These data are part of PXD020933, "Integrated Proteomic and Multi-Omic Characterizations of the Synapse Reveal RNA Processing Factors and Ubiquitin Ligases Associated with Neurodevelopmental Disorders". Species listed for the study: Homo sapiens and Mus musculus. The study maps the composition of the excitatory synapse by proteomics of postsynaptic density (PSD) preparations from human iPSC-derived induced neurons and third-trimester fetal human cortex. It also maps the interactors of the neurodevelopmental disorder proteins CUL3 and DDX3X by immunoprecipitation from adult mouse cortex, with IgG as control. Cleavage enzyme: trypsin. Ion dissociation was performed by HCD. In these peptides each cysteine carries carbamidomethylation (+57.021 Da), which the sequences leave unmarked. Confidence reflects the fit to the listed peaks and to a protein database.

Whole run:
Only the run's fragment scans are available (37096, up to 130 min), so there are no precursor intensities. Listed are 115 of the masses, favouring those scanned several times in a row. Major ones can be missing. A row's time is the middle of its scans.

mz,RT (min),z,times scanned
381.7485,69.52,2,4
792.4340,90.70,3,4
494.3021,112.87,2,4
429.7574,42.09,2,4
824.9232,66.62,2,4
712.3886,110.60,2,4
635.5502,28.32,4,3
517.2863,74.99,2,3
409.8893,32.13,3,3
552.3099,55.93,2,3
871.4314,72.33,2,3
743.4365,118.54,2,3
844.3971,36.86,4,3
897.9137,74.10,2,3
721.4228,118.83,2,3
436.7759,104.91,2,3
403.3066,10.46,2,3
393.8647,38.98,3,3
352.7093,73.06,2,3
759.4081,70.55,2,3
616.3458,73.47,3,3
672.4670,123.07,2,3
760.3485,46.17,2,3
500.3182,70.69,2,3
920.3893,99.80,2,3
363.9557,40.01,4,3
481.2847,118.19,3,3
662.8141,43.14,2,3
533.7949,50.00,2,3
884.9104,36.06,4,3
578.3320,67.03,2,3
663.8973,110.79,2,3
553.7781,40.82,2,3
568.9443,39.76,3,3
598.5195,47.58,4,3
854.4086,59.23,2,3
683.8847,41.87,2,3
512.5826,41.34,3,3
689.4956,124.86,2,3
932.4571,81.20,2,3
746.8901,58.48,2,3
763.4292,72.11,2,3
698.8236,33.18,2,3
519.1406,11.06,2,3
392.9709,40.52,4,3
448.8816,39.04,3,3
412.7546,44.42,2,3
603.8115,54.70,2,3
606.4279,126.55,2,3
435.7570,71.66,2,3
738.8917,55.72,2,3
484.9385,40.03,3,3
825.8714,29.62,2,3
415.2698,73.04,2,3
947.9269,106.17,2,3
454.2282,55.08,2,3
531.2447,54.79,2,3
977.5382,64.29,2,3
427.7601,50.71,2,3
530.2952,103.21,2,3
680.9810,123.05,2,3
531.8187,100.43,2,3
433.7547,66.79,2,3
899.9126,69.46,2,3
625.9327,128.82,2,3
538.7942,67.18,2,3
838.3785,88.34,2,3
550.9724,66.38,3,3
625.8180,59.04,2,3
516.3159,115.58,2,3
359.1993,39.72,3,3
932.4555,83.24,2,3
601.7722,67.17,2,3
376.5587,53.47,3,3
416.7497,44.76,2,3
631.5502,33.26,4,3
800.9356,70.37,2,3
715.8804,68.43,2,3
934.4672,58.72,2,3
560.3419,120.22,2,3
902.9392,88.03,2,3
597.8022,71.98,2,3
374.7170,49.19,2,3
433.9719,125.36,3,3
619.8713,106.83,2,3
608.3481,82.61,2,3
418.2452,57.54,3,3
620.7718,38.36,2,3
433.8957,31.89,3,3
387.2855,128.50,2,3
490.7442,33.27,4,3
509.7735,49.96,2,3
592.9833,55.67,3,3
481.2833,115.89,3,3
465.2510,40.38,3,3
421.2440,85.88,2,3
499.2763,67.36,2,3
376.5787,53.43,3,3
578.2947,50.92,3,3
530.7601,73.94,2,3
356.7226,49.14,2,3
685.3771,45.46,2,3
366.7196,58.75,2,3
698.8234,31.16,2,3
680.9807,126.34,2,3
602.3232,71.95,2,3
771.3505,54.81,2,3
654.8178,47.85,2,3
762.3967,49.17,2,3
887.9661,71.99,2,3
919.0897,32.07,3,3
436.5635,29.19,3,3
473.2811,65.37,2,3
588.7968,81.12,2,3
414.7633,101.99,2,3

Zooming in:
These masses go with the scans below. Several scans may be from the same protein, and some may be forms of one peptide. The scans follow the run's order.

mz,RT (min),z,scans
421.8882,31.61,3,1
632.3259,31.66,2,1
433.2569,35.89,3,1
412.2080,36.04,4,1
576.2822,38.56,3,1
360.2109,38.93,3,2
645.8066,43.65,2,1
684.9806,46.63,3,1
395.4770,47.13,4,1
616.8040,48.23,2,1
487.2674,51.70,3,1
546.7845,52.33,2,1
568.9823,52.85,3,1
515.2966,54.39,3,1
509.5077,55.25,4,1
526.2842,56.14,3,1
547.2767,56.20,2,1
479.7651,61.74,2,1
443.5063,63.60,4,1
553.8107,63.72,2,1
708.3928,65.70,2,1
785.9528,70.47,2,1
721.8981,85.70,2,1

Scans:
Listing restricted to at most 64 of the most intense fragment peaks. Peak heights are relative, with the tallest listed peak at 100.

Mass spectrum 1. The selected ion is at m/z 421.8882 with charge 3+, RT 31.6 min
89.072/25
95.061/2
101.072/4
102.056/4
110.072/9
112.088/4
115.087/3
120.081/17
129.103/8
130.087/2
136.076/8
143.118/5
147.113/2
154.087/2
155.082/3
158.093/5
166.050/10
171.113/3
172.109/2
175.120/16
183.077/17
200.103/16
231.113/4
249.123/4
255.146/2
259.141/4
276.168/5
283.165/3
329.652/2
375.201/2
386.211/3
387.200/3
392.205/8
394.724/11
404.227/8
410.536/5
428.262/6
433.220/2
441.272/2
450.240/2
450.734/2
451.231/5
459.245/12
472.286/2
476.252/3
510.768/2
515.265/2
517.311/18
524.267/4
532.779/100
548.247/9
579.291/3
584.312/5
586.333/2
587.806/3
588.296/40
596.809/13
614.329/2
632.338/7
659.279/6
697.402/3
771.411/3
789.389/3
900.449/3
Peptide call: AQFERDLQTR [secure]
Peak annotations: {"y1": 175.120, "y2": 276.168, "y3": 404.227, "y4": 517.311, "y5": 632.338, "y6^2": 394.724, "y7^2": 459.245, "y8^2": 532.779, "y9^2": 596.809, "b2": 200.103, "y1-17": 158.093, "y2-17": 259.141, "y3-18": 386.211, "y3-17": 387.200, "y5-18": 614.329, "y6-17": 771.411, "y7-17": 900.449, "y7-18^2": 450.240, "y7-17^2": 450.734, "y8-17^2": 524.267, "y9-18^2": 587.806, "y9-17^2": 588.296, "b2-17": 183.077, "a2": 172.109, "int(FER)": 433.220, "int(FERD)": 548.247, "immonium Q": 101.072, "immonium E": 102.056, "immonium R-17": 112.088, "immonium F": 120.081}

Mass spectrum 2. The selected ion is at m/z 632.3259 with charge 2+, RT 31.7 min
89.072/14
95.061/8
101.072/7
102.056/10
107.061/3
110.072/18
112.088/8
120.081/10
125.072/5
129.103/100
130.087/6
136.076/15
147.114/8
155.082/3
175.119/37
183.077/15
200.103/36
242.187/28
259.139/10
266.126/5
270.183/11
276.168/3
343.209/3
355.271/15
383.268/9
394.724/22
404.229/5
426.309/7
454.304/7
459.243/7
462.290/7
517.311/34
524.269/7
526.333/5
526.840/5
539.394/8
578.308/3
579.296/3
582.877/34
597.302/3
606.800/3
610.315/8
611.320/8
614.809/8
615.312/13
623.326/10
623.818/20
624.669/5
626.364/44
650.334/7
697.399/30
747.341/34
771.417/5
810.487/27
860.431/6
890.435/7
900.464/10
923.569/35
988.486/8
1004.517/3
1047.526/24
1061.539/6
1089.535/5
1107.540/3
Same neutral mass as scan 1, in a different charge state and at about the same time. Shared peaks include scan 1's b2, y1, y2, y3, y4, y6^2 and y7^2.
Peptide call: AQFERDLQTR [secure]
Peak annotations: {"y1": 175.119, "y2": 276.168, "y3": 404.229, "y4": 517.311, "y6^2": 394.724, "y7^2": 459.243, "b2": 200.103, "b6": 747.341, "b7": 860.431, "b8": 988.486, "b9": 1089.535, "y2-17": 259.139, "y5-17": 615.312, "y6-17": 771.417, "y7-17": 900.464, "y8-17": 1047.526, "y8-17^2": 524.269, "b2-17": 183.077, "a9": 1061.539, "parent-18^2": 623.326, "parent-17^2": 623.818, "immonium Q": 101.072, "immonium E": 102.056, "immonium R-17": 112.088, "immonium F": 120.081}

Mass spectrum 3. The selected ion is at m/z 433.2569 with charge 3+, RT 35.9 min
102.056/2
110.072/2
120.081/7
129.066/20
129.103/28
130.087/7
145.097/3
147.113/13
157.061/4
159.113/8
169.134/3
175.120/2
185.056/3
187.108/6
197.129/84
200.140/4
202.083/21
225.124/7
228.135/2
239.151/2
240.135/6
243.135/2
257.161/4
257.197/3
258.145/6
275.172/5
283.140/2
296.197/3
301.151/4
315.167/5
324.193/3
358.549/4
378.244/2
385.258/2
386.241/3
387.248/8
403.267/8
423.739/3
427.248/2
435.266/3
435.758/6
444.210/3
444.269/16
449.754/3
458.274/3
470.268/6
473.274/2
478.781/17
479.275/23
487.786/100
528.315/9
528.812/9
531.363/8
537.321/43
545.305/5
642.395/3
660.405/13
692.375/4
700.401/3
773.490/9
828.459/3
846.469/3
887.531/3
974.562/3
Peptide call: [Gln->pyro-Glu]-QIVSNLEKKQK [uncertain]; or [Gln->pyro-Glu]-QLVSNLEKKQK [uncertain]
The I/L forms fit the peaks equally well.
Peak annotations for the leading candidate: {"y1": 147.113, "y2": 275.172, "y3": 403.267, "y4": 531.363, "y5": 660.405, "y6": 773.490, "y6^2": 387.248, "y7": 887.531, "y7^2": 444.269, "y8": 974.562, "y8^2": 487.786, "y9^2": 537.321, "y9^3": 358.549, "b2": 225.124, "b3": 324.193, "y1-18": 129.103, "y1-17": 130.087, "y2-18": 257.161, "y2-17": 258.145, "y3-18": 385.258, "y3-17": 386.241, "y5-18": 642.395, "y6-18^2": 378.244, "y7-18^2": 435.266, "y7-17^2": 435.758, "y8-18^2": 478.781, "y8-17^2": 479.275, "y9-18^2": 528.315, "y9-17^2": 528.812, "a2": 197.129, "a3": 296.197, "parent-18^3": 427.248, "int(VS-28)": 159.113, "int(VS)": 187.108, "int(NL-28)": 200.140, "int(SN)": 202.083, "int(NL)": 228.135, "int(LE)": 243.135, "int(KK)": 257.197, "int(VSN-18)": 283.140, "int(VSN)": 301.151, "int(SNL)": 315.167, "int(SNLE)": 444.210, "immonium E": 102.056}

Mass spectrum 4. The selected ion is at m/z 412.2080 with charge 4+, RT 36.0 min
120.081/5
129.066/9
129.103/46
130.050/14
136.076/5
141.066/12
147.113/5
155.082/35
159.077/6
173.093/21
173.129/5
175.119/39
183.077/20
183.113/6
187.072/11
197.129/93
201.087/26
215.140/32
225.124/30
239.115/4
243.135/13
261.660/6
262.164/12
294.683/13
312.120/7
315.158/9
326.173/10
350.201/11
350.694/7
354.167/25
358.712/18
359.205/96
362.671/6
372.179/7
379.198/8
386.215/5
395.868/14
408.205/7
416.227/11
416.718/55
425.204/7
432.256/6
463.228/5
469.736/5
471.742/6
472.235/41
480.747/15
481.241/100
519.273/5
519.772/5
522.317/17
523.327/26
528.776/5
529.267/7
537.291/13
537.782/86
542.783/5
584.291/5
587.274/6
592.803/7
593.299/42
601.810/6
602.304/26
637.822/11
Peptide call: ELEAELEDERKQ[Deamidated]R [probable]
Peak annotations: {"y1": 175.119, "y3": 432.256, "y4^2": 294.683, "y5^2": 359.205, "y6^2": 416.718, "y7^2": 481.241, "y8^2": 537.782, "y9^2": 602.304, "y10^2": 637.822, "b2": 243.135, "b3": 372.179, "y5-18^2": 350.201, "y5-17^2": 350.694, "y6-17^2": 408.205, "y7-18^2": 472.235, "y8-18^2": 528.776, "y8-17^2": 529.267, "y9-18^2": 593.299, "b2-18": 225.124, "b3-18": 354.167, "b4-18": 425.204, "a2": 215.140, "int(EA-28)": 173.093, "int(EA-18)": 183.077, "int(EA)": 201.087}

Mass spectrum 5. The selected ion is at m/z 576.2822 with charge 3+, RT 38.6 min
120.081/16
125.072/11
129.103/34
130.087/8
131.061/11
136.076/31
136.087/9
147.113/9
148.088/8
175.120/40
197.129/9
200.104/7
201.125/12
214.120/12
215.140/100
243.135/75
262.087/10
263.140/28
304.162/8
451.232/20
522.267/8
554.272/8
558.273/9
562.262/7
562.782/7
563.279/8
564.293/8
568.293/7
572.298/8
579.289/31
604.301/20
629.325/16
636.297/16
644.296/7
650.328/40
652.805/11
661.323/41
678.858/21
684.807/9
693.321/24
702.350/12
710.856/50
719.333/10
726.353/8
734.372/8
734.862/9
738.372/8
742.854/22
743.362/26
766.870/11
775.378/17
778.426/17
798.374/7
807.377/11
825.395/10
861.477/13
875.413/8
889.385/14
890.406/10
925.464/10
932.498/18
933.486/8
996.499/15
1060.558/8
Peptide call: LEVNM[Oxidation]QAM[Oxidation]KAQFER [secure]
Peak annotations: {"y1": 175.120, "y2": 304.162, "y3": 451.232, "y4": 579.289, "y5": 650.328, "y6": 778.426, "y7": 925.464, "y8": 996.499, "y9^2": 562.782, "y10^2": 636.297, "y11^2": 693.321, "y12^2": 742.854, "y13^2": 807.377, "b2": 243.135, "y4-17": 562.262, "y8-64": 932.498, "y9-64": 1060.558, "y9-17^2": 554.272, "y10-64^2": 604.301, "y11-64^2": 661.323, "y11-17^2": 684.807, "y12-64^2": 710.856, "y13-64^2": 775.378, "y13-18^2": 798.374, "a2": 215.140, "int(QA)": 200.104, "int(VN)": 214.120, "int(NM[Oxidation])": 262.087, "immonium F": 120.081, "y9^2 isotope": 563.279, "y12^2 isotope": 743.362}

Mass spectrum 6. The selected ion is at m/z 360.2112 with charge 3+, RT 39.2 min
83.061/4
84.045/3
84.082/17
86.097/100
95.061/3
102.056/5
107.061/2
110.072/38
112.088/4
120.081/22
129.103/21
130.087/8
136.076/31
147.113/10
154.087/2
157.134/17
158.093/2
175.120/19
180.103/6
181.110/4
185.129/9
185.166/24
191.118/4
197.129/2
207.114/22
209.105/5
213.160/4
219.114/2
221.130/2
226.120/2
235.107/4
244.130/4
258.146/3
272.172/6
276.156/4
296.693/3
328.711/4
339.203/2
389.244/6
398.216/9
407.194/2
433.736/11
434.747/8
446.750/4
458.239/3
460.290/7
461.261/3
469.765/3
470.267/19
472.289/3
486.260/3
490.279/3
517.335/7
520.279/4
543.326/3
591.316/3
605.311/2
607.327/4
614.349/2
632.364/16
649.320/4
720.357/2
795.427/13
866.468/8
Peptide call: VLAYDKLEK [secure]
Peak annotations: {"y1": 147.113, "y2": 276.156, "y3": 389.244, "y4": 517.335, "y5": 632.364, "y6": 795.427, "y6^2": 398.216, "y7": 866.468, "y7^2": 433.736, "y8^2": 490.279, "b2": 213.160, "y1-18": 129.103, "y1-17": 130.087, "y2-18": 258.146, "y5-18": 614.349, "a2": 185.166, "int(LA-28)": 157.134, "int(LA)": 185.129, "int(AY-28)": 207.114, "int(AY)": 235.107, "int(DK)": 244.130, "int(YDK)": 407.194, "int(DKLE)": 486.260, "int(YDKL)": 520.279, "immonium E-18": 84.045, "immonium K-17": 84.082, "immonium L/I": 86.097, "immonium E": 102.056, "immonium Y": 136.076}

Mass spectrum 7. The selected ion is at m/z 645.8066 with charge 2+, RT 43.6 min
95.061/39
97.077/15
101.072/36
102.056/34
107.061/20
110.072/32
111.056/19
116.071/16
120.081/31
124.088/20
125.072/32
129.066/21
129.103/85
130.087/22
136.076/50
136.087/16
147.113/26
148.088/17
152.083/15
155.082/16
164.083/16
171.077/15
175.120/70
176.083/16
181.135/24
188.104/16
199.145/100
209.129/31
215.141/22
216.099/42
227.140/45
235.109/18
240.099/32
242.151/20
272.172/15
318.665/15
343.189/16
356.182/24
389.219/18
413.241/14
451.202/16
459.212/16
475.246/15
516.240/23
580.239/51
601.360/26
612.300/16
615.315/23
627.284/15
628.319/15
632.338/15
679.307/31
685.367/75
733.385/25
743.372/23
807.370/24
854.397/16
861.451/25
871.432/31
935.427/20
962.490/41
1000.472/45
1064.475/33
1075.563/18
Peptide call: [Acetyl]-ALEQQVEEM[Oxidation]R [favoured]
Peak annotations: {"y1": 175.120, "y3": 451.202, "y4": 580.239, "y5": 679.307, "y6": 807.370, "y7": 935.427, "y8": 1064.475, "b2": 227.140, "b3": 356.182, "b5": 612.300, "y4-64": 516.240, "y5-64": 615.315, "y6-64": 743.372, "y7-64": 871.432, "y7-18^2": 459.212, "y8-64": 1000.472, "b2-18": 209.129, "a2": 199.145, "immonium Q": 101.072, "immonium E": 102.056}

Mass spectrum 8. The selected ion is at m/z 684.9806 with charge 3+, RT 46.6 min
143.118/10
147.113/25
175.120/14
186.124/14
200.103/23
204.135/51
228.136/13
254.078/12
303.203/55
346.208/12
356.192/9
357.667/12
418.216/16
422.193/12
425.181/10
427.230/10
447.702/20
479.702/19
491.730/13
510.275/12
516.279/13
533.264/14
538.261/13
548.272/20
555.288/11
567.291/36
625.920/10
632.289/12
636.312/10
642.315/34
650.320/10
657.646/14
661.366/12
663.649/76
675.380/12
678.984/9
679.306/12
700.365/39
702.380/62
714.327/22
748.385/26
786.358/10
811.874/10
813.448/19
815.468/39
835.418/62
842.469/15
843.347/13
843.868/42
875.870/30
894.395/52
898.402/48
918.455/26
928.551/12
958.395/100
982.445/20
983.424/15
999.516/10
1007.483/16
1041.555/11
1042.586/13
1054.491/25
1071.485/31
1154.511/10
Peptide call: [Gln->pyro-Glu]-QLRADM[Oxidation]EDLM[Oxidation]SSKDDVGK [secure]
Peak annotations: {"y1": 147.113, "y2": 204.135, "y3": 303.203, "y5": 533.264, "y7": 748.385, "y8": 835.418, "y8^2": 418.216, "y9": 982.445, "y9^2": 491.730, "y10^2": 548.272, "b5": 567.291, "b6": 714.327, "b6^2": 357.667, "b7^2": 422.193, "b8": 958.395, "b8^2": 479.702, "b9": 1071.485, "b15^2": 875.870, "y2-18": 186.124, "y9-64": 918.455, "b8-64": 894.395, "b9-64": 1007.483, "b10-64": 1154.511, "parent-64^3": 663.649, "parent-18^3": 678.984, "parent-17^3": 679.306}
Probable co-eluting peptide: GAAQNIIPASTGAAK, 2+, precursor 685.38. Ions: b3 200.103, y4 346.208, b6 555.288, y8 702.380, y9 815.468, y10 928.551, y11 1042.586

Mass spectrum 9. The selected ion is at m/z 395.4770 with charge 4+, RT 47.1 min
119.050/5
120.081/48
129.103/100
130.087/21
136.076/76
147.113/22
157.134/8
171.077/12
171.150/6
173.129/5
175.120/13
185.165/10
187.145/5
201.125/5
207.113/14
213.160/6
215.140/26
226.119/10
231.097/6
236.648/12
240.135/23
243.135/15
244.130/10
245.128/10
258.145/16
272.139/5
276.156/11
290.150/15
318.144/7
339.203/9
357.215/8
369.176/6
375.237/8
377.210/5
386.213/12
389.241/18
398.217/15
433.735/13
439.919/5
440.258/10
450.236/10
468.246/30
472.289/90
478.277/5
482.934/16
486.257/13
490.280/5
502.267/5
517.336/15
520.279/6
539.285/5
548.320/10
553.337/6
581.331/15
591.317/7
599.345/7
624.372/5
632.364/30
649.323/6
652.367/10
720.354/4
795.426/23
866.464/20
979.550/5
Peptide call: LEEKVLAYDKLEK as its M+1 isotope [secure]
Peak annotations: {"y1": 147.113, "y2": 276.156, "y3": 389.241, "y4": 517.336, "y5": 632.364, "y6": 795.426, "y6^2": 398.217, "y7": 866.464, "y7^2": 433.735, "y8": 979.550, "y8^2": 490.280, "b2": 243.135, "b5": 599.345, "y1-18": 129.103, "y1-17": 130.087, "y2-18": 258.145, "b5-18": 581.331, "a2": 215.140, "int(EKV-18)": 339.203, "int(EKV)": 357.215, "int(EEKV)": 486.257, "int(YDKL)": 520.279, "immonium Y": 136.076}

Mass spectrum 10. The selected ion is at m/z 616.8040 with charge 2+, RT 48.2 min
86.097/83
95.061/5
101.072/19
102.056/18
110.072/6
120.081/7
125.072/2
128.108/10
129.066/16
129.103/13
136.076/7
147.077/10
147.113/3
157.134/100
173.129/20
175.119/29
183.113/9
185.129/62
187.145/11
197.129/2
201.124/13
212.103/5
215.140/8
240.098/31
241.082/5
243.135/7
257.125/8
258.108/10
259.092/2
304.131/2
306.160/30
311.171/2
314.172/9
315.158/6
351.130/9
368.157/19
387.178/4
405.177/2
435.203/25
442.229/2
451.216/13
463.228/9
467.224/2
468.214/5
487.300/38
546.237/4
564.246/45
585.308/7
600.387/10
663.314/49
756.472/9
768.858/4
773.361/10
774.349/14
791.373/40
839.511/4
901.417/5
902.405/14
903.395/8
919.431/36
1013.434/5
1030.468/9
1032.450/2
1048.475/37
Peptide call: ALEQQVEEMR [secure]
Peak annotations: {"y1": 175.119, "y2": 306.160, "y3": 435.203, "y4": 564.246, "y5": 663.314, "y6": 791.373, "y7": 919.431, "y8": 1048.475, "b2": 185.129, "b3": 314.172, "b4": 442.229, "y4-18": 546.237, "y6-18": 773.361, "y6-17": 774.349, "y7-18": 901.417, "y7-17": 902.405, "y7-18^2": 451.216, "y8-18": 1030.468, "a2": 157.134, "int(LE-28)": 215.140, "int(EQ-18)": 240.098, "int(EE-18)": 241.082, "int(LE)": 243.135, "int(QQ)": 257.125, "int(EQ)": 258.108, "int(EE)": 259.092, "immonium L/I": 86.097, "immonium Q": 101.072, "immonium E": 102.056}

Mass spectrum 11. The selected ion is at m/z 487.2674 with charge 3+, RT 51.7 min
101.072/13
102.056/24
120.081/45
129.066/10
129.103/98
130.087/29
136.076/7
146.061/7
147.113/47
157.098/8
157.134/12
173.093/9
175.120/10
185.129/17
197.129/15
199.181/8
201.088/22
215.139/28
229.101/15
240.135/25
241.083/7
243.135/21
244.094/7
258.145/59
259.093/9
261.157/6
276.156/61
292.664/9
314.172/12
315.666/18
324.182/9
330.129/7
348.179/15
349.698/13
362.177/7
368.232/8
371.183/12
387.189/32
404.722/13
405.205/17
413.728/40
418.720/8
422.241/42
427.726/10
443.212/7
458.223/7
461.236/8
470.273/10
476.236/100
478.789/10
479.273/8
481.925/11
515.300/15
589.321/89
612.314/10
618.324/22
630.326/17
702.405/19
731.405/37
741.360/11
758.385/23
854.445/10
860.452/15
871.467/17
Peptide call: [Gln->pyro-Glu]-QKKFDQLLAEEK [secure]
Peak annotations: {"y1": 147.113, "y2": 276.156, "y4": 476.236, "y5": 589.321, "y6": 702.405, "b2": 240.135, "b3": 368.232, "b4": 515.300, "b5": 630.326, "b5^2": 315.666, "b6": 758.385, "b7": 871.467, "y1-18": 129.103, "y1-17": 130.087, "y2-18": 258.145, "y3-18": 387.189, "y4-18": 458.223, "b5-18": 612.314, "b6-17": 741.360, "b6-17^2": 371.183, "b7-17": 854.445, "b7-17^2": 427.726, "int(LA-28)": 157.134, "int(AE-28)": 173.093, "int(LA)": 185.129, "int(AE)": 201.088, "int(EE-18)": 241.083, "int(DQ)": 244.094, "int(EE)": 259.093, "int(LAE)": 314.172, "int(AEE)": 330.129, "int(LAEE)": 443.212, "immonium Q": 101.072, "immonium E": 102.056, "immonium F": 120.081}

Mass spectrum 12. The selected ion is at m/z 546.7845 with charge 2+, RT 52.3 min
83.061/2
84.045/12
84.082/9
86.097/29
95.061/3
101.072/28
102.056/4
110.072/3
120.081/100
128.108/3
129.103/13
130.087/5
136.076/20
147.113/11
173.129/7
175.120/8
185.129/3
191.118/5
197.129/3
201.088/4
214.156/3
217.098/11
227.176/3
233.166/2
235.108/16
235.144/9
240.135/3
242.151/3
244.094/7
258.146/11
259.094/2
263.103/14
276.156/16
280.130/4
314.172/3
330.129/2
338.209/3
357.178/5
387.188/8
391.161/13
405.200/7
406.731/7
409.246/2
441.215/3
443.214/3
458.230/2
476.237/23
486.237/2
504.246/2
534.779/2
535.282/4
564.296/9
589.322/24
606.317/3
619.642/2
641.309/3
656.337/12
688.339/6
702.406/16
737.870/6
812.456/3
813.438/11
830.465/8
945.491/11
Relative to scan 11, this peptide measures about 367.23 Da lighter. Recurring here: scan 11's y1, y2, y4, y5 and y6. Shifted by that mass: that scan's b5 to 263.103 (b2 here), b6 to 391.161 (b3 here), b7 to 504.246 (b4 here).
Peptide call: FDQLLAEEK [secure]
Peak annotations: {"y1": 147.113, "y2": 276.156, "y3": 405.200, "y4": 476.237, "y5": 589.322, "y6": 702.406, "y7": 830.465, "y8": 945.491, "b2": 263.103, "b3": 391.161, "b4": 504.246, "y1-18": 129.103, "y1-17": 130.087, "y2-18": 258.146, "y3-18": 387.188, "y4-18": 458.230, "y7-18": 812.456, "y7-17": 813.438, "y7-18^2": 406.731, "b4-18": 486.237, "a2": 235.108, "int(LA)": 185.129, "int(AE)": 201.088, "int(QL-28)": 214.156, "int(LL)": 227.176, "int(QL)": 242.151, "int(DQ)": 244.094, "int(EE)": 259.094, "int(LAE)": 314.172, "int(AEE)": 330.129, "int(DQL)": 357.178, "int(LAEE)": 443.214, "immonium E-18": 84.045, "immonium K-17": 84.082, "immonium L/I": 86.097, "immonium Q": 101.072, "immonium E": 102.056, "immonium F": 120.081}

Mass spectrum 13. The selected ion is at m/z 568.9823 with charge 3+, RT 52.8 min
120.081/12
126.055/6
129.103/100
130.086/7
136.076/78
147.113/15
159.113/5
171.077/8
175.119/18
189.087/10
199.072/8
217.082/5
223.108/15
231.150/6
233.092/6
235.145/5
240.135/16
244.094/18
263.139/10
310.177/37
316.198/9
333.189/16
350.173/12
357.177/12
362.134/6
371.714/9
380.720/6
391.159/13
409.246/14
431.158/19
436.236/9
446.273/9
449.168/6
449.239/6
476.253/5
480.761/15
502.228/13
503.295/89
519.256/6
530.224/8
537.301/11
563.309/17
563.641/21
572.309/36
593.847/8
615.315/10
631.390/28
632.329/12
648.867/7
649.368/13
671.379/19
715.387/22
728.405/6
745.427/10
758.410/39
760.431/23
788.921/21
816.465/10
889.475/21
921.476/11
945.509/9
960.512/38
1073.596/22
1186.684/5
Peptide call: KFDQLLAEEKGISAR [secure]
Peak annotations: {"y1": 175.119, "y3": 333.189, "y4": 446.273, "y5": 503.295, "y6": 631.390, "y6^2": 316.198, "y7": 760.431, "y7^2": 380.720, "y8": 889.475, "y9": 960.512, "y9^2": 480.761, "y10": 1073.596, "y10^2": 537.301, "y11": 1186.684, "y11^2": 593.847, "y13^2": 715.387, "y14^2": 788.921, "b4": 519.256, "b6": 745.427, "b7": 816.465, "b8": 945.509, "y7-18^2": 371.714, "y8-18^2": 436.236, "y12-18^2": 648.867, "b4-17": 502.228, "b5-17": 615.315, "b6-17": 728.405, "parent-17^3": 563.309, "int(DQ)": 244.094, "int(DQL)": 357.177, "int(FDQ)": 391.159, "immonium F": 120.081, "parent-17^3 isotope": 563.641}

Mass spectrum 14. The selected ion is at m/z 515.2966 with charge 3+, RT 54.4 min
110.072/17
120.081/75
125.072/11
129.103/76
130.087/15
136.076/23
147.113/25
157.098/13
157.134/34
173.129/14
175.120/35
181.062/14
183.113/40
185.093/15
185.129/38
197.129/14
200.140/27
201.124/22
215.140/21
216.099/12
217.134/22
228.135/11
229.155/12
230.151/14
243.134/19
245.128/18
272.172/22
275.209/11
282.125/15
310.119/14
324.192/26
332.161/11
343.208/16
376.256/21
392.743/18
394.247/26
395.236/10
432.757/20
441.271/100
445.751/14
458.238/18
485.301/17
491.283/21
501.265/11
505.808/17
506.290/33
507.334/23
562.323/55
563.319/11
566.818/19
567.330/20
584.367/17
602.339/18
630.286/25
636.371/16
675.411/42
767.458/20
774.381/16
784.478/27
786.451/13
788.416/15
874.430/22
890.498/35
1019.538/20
Peptide call: QVLALQ[Deamidated]SQLADTKK [secure]
Peak annotations: {"y1": 147.113, "y2": 275.209, "y3": 376.256, "y4": 491.283, "y5": 562.323, "y6": 675.411, "y8": 890.498, "y8^2": 445.751, "y9": 1019.538, "y10^2": 566.818, "y11^2": 602.339, "b2": 228.135, "y1-18": 129.103, "y1-17": 130.087, "y9-18^2": 501.265, "b3-17": 324.192, "b4-18": 394.247, "b5-18": 507.334, "b6-18": 636.371, "a2": 200.140}

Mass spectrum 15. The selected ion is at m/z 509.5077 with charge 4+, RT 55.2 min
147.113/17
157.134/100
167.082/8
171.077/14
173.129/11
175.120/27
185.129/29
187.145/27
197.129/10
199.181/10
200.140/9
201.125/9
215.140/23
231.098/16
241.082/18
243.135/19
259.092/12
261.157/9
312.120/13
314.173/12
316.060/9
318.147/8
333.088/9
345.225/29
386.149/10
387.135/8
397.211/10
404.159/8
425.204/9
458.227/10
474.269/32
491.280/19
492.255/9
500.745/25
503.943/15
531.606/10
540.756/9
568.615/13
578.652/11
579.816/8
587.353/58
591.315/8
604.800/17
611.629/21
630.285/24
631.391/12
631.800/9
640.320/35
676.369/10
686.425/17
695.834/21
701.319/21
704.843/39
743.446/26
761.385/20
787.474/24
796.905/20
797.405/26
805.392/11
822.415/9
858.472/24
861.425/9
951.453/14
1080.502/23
Peptide call: ALEEALEAKEEFERQ[Deamidated]NK [favoured]; or ALEEALEAKEEFERQN[Deamidated]K [outside chance]
Positional isomers that this scan does not fully resolve.
Peak annotations for the leading candidate: {"y1": 147.113, "y2": 261.157, "y6": 822.415, "y7": 951.453, "y8": 1080.502, "y8^2": 540.756, "y9^2": 604.800, "y10^2": 640.320, "y11^2": 704.843, "y12^2": 761.385, "y13^2": 796.905, "y13^3": 531.606, "y14^2": 861.425, "b2": 185.129, "b3": 314.173, "y6-17": 805.392, "y11-18^2": 695.834, "b4-18": 425.204, "a2": 157.134, "int(EAKE)": 458.227, "y13^2 isotope": 797.405}

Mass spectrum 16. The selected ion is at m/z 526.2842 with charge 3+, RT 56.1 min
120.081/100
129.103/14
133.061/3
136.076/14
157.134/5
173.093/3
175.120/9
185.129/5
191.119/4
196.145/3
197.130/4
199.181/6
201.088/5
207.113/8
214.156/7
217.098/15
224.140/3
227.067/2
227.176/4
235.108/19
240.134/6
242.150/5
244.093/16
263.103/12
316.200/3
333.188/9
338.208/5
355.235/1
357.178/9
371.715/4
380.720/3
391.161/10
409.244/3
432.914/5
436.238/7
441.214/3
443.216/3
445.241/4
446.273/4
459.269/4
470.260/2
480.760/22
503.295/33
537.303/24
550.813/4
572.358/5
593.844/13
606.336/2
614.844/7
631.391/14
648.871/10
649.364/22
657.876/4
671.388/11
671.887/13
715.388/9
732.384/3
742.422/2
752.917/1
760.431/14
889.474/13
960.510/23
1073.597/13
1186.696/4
Compared with scan 13, this peptide measures about 128.09 Da lighter. The peaks in common include scan 13's y7^2, y8, y9, y9^2, y10, y10^2, y11^2 and y13^2. Moved by the same mass: scan 13's b4 to 391.161 (b3 here).
Peptide call: FDQLLAEEKGISAR [secure]
Peak annotations: {"y1": 175.120, "y3": 333.188, "y4": 446.273, "y5": 503.295, "y6": 631.391, "y6^2": 316.200, "y7": 760.431, "y7^2": 380.720, "y8": 889.474, "y8^2": 445.241, "y9": 960.510, "y9^2": 480.760, "y10": 1073.597, "y10^2": 537.303, "y11^2": 593.844, "y12^2": 657.876, "y13^2": 715.388, "b2": 263.103, "b3": 391.161, "y7-18": 742.422, "y7-18^2": 371.715, "y8-18^2": 436.238, "y12-18^2": 648.871, "y12-17^2": 649.364, "a2": 235.108, "int(LA-28)": 157.134, "int(AE-28)": 173.093, "int(LA)": 185.129, "int(LL-28)": 199.181, "int(AE)": 201.088, "int(QL-28)": 214.156, "int(LL)": 227.176, "int(QL)": 242.150, "int(DQ)": 244.093, "int(QLL)": 355.235, "int(DQL)": 357.178, "int(LAEE)": 443.216, "int(DQLL)": 470.260, "immonium F": 120.081}

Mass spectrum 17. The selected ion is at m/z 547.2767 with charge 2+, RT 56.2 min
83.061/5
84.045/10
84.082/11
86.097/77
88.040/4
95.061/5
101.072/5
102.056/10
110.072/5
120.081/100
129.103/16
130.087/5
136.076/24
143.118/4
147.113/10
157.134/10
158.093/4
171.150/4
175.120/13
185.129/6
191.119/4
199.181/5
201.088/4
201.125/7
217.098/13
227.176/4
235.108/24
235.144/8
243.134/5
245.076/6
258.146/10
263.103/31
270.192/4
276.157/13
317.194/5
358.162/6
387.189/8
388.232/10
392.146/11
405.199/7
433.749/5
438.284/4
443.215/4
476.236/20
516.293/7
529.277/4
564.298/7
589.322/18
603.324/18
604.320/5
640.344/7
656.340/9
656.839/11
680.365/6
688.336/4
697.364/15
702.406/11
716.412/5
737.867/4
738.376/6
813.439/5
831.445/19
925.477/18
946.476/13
Relative to scan 12, this peptide measures about 0.98 Da heavier. Shared peaks include scan 12's b2, y1, y2, y3, y4, y5 and y6. Shifted by that mass: scan 12's b3 to 392.146, y7 to 831.445, y8 to 946.476.
Peptide call: FDQ[Deamidated]LLAEEK [secure]
Peak annotations: {"y1": 147.113, "y2": 276.157, "y3": 405.199, "y4": 476.236, "y5": 589.322, "y6": 702.406, "y7": 831.445, "y8": 946.476, "b2": 263.103, "b3": 392.146, "y1-18": 129.103, "y1-17": 130.087, "y2-18": 258.146, "y3-18": 387.189, "y7-18": 813.439, "a2": 235.108, "int(LA-28)": 157.134, "int(LA)": 185.129, "int(LL-28)": 199.181, "int(AE)": 201.088, "int(LL)": 227.176, "int(Q[Deamidated]L)": 243.134, "int(DQ[Deamidated])": 245.076, "int(DQ[Deamidated]L)": 358.162, "int(LAEE)": 443.215, "immonium E-18": 84.045, "immonium K-17": 84.082, "immonium L/I": 86.097, "immonium D": 88.040, "immonium E": 102.056, "immonium F": 120.081}

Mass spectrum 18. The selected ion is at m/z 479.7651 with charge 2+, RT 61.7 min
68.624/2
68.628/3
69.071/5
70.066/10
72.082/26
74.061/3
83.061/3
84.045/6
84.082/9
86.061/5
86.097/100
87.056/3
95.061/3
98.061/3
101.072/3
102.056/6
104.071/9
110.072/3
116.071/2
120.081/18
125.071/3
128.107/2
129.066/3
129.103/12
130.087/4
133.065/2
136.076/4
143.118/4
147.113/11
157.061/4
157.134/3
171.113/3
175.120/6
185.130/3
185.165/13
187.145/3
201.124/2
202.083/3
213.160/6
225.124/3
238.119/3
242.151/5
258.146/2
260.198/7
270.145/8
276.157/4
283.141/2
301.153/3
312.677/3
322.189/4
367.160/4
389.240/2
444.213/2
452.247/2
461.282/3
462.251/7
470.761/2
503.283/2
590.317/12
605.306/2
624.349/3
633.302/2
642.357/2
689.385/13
Peptide call: [Formyl]-QLVSNLEK [uncertain]; or [Formyl]-QIVSNLEK [uncertain]
The I/L forms fit the peaks equally well.
Peak annotations for the leading candidate: {"y1": 147.113, "y2": 276.157, "y3": 389.240, "y4": 503.283, "y5": 590.317, "y6": 689.385, "b1": 157.061, "b2": 270.145, "y1-18": 129.103, "y1-17": 130.087, "y2-18": 258.146, "a1": 129.066, "a2": 242.151, "parent-18^2": 470.761, "int(LV-28)": 185.165, "int(SN)": 202.083, "int(LV)": 213.160, "int(VSN-18)": 283.141, "int(VSN)": 301.153, "int(SNLE)": 444.213, "immonium V": 72.082, "immonium E-18": 84.045, "immonium K-17": 84.082, "immonium L/I": 86.097, "immonium N": 87.056, "immonium Q": 101.072, "immonium E": 102.056}

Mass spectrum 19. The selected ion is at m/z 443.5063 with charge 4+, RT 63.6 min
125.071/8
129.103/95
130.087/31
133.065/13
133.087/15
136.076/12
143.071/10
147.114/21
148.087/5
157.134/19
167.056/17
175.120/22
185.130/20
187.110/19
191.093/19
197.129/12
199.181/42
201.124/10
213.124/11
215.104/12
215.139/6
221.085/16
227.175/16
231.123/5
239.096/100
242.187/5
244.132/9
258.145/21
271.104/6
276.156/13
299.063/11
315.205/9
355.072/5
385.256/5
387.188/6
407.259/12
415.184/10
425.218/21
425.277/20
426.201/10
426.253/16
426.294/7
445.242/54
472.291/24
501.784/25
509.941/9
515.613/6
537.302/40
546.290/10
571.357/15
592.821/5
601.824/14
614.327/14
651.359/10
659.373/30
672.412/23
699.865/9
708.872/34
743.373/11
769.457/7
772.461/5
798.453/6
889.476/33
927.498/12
Peptide call: LLKDVEALSQRLEEK [secure]
Peak annotations: {"y1": 147.114, "y2": 276.156, "y7": 889.476, "y7^2": 445.242, "y8^2": 501.784, "y9^2": 537.302, "y10^2": 601.824, "y11^2": 651.359, "y12^2": 708.872, "y13^3": 515.613, "b2": 227.175, "y1-18": 129.103, "y1-17": 130.087, "y2-18": 258.145, "y3-18": 387.188, "y10-18^2": 592.821, "y12-18^2": 699.865, "a2": 199.181, "int(DVEA)": 415.184}

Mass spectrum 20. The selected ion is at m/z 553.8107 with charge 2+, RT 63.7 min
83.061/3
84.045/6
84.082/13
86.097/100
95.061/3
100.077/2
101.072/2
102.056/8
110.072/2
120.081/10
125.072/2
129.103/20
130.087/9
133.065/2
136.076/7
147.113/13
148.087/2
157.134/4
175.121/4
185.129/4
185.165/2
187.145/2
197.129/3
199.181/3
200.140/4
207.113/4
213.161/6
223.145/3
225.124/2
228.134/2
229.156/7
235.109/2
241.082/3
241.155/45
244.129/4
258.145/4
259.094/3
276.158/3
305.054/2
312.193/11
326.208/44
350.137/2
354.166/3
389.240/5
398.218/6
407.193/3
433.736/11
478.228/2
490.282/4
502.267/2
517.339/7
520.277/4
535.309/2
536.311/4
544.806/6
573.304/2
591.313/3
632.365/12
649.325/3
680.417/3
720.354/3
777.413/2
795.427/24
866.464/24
Against scan 6, the neutral mass is about 28.00 Da heavier. Shared peaks include that scan's y3, y4, y5, y6, y6^2, y7, y7^2 and y8^2. Moved by the same mass: scan 6's b2 to 241.155.
Peptide call: [Formyl]-VLAYDKLEK [probable]
Peak annotations: {"y1": 147.113, "y2": 276.158, "y3": 389.240, "y4": 517.339, "y5": 632.365, "y6": 795.427, "y6^2": 398.218, "y7": 866.464, "y7^2": 433.736, "y8^2": 490.282, "b2": 241.155, "b3": 312.193, "y1-18": 129.103, "y1-17": 130.087, "y2-18": 258.145, "y6-18": 777.413, "b2-18": 223.145, "a1": 100.077, "a2": 213.161, "parent-18^2": 544.806, "int(LA-28)": 157.134, "int(LA)": 185.129, "int(AY-28)": 207.113, "int(AY)": 235.109, "int(DK)": 244.129, "int(AYD)": 350.137, "int(YDK)": 407.193, "int(AYDK)": 478.228, "int(YDKL)": 520.277, "immonium E-18": 84.045, "immonium K-17": 84.082, "immonium L/I": 86.097, "immonium E": 102.056, "immonium Y": 136.076}

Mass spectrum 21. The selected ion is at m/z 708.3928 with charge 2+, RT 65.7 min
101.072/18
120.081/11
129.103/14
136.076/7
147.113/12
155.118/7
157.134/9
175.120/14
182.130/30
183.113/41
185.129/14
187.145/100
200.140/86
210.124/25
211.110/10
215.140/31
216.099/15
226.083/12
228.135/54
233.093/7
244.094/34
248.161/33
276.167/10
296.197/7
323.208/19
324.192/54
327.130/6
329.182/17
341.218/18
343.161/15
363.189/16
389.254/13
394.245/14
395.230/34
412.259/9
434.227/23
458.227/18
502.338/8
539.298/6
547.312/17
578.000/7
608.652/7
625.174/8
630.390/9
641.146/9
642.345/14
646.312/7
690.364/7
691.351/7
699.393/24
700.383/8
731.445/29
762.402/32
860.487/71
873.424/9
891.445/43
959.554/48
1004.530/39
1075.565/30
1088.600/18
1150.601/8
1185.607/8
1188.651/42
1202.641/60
Relative to scan 14, the neutral mass is about 128.10 Da lighter. The peaks in common include that scan's b2 and y1. Moved by the same mass: that scan's y3 to 248.161 (y2 here), y4 to 363.189 (y3 here), y5 to 434.227 (y4 here), y6 to 547.312 (y5 here), y8 to 762.402 (y7 here).
Peptide call: QVLALQ[Deamidated]SQLADTK [secure]
Peak annotations: {"y1": 147.113, "y2": 248.161, "y3": 363.189, "y4": 434.227, "y5": 547.312, "y7": 762.402, "y8": 891.445, "y9": 1004.530, "y10": 1075.565, "y11": 1188.651, "b2": 228.135, "b3": 341.218, "b4": 412.259, "y1-18": 129.103, "y6-18^2": 329.182, "b2-18": 210.124, "b2-17": 211.110, "b3-18": 323.208, "b3-17": 324.192, "b4-18": 394.245, "b4-17": 395.230, "a1": 101.072, "a2": 200.140, "parent-18^2": 699.393, "int(LA-28)": 157.134, "int(LA)": 185.129, "int(SQ)": 216.099, "int(LQ[Deamidated]SQ)": 458.227}

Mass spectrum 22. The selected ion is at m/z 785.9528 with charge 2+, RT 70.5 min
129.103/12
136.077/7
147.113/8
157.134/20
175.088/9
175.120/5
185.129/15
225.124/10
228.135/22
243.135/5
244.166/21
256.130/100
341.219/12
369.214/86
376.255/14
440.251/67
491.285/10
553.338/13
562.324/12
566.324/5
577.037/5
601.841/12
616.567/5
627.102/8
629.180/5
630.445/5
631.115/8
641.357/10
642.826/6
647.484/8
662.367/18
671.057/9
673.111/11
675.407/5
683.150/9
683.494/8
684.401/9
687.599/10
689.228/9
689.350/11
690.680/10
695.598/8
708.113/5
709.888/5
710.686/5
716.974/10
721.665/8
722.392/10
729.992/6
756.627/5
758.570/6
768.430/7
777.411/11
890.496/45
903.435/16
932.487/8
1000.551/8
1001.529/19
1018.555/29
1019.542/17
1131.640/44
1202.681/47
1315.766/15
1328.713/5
Relative to scan 14, this peptide measures about 27.02 Da heavier. The peaks in common include that scan's y1, y3, y4, y5, y6 and y8.
Peptide call: [Formyl]-QVLALQSQLADTKK [probable]
Peak annotations: {"y1": 147.113, "y3": 376.255, "y4": 491.285, "y5": 562.324, "y6": 675.407, "y8": 890.496, "y9": 1018.555, "y10": 1131.640, "y10^2": 566.324, "y11": 1202.681, "y11^2": 601.841, "y12": 1315.766, "b2": 256.130, "b3": 369.214, "b4": 440.251, "b5": 553.338, "b7": 768.430, "y1-18": 129.103, "y9-18": 1000.551, "y9-17": 1001.529, "a2": 228.135, "a3": 341.219, "int(LA-28)": 157.134, "int(LA)": 185.129}

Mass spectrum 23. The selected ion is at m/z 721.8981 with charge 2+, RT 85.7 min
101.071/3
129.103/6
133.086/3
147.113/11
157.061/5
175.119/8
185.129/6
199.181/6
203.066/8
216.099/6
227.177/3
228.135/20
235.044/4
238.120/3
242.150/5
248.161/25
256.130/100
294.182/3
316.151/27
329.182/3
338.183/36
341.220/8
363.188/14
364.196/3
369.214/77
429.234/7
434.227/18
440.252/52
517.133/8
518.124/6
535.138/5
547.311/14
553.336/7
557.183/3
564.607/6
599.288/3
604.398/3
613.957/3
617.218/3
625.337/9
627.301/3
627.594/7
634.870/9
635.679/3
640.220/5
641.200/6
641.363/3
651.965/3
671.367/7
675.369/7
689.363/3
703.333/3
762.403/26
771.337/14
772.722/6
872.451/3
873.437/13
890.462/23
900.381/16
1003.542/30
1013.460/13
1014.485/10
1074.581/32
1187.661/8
Relative to scan 22, the neutral mass is about 128.11 Da lighter. Shared peaks include scan 22's b2, b3, b4, b5 and y1. Moved by the same mass: scan 22's y6 to 547.311 (y5 here), y8 to 762.403 (y7 here), y9 to 890.462 (y8 here), y10 to 1003.542 (y9 here), y11 to 1074.581 (y10 here).
Peptide call: [Formyl]-QVLALQSQLADTK [probable]
Peak annotations: {"y1": 147.113, "y2": 248.161, "y3": 363.188, "y4": 434.227, "y5": 547.311, "y6": 675.369, "y6^2": 338.183, "y7": 762.403, "y8": 890.462, "y9": 1003.542, "y10": 1074.581, "y11": 1187.661, "b1": 157.061, "b2": 256.130, "b3": 369.214, "b4": 440.252, "b5": 553.336, "y1-18": 129.103, "y6-18^2": 329.182, "y8-18": 872.451, "y8-17": 873.437, "y12-18^2": 634.870, "b2-18": 238.120, "a2": 228.135, "a3": 341.220, "int(LA)": 185.129, "int(QS)": 216.099, "int(LQ)": 242.150, "immonium Q": 101.071}

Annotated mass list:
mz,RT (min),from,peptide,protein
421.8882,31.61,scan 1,AQFERDLQTR,Myh10
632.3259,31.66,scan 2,AQFERDLQTR,Myh10
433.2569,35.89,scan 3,[Gln->pyro-Glu]-QIVSNLEKKQK (I or L uncertain),Myh10 (or a close relative)
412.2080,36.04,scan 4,ELEAELEDERKQ[Deamidated]R,Myh10
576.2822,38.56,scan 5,LEVNM[Oxidation]QAM[Oxidation]KAQFER,Myh10
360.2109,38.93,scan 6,VLAYDKLEK,Myh10
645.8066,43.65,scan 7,[Acetyl]-ALEQQVEEM[Oxidation]R (uncertain),"Myh10, if the peptide is right"
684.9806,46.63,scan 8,[Gln->pyro-Glu]-QLRADM[Oxidation]EDLM[Oxidation]SSKDDVGK,Myh10
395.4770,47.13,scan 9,LEEKVLAYDKLEK as its M+1 isotope,Myh10
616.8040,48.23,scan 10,ALEQQVEEMR,Myh10
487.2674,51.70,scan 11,[Gln->pyro-Glu]-QKKFDQLLAEEK,Myh10 (or a close relative)
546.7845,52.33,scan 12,FDQLLAEEK,Myh10 (or a close relative)
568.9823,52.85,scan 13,KFDQLLAEEKGISAR,Myh10
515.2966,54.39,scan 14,QVLALQ[Deamidated]SQLADTKK,Myh10
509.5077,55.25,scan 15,ALEEALEAKEEFERQ[Deamidated]NK (site uncertain),Myh10
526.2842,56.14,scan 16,FDQLLAEEKGISAR,Myh10
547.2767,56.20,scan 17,FDQ[Deamidated]LLAEEK,Myh10 (or a close relative)
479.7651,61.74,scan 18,[Formyl]-QLVSNLEK (I or L uncertain),Myh10 (or a close relative)
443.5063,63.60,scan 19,LLKDVEALSQRLEEK,Myh10
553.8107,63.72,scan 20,[Formyl]-VLAYDKLEK,Myh10
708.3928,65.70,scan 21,QVLALQ[Deamidated]SQLADTK,Myh10
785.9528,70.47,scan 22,[Formyl]-QVLALQSQLADTKK,Myh10
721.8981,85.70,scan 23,[Formyl]-QVLALQSQLADTK,Myh10

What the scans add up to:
- Scans 1, 2, 3, 4, 5, 6, 8, 9, 10, 11, 12, 13, 14, 15, 16, 17, 18, 19, 20, 21, 22 and 23: 17 peptides of Myosin-10 (Myh10, Q61879). These scans cover residues 1365-1378, 1397-1420, 1441-1466, 1491-1525, 1536-1545, 1565-1583 and 1600-1612 of its 1976 residues. 4 of the peptides could also come from a close relative. Scan 7 may belong here too.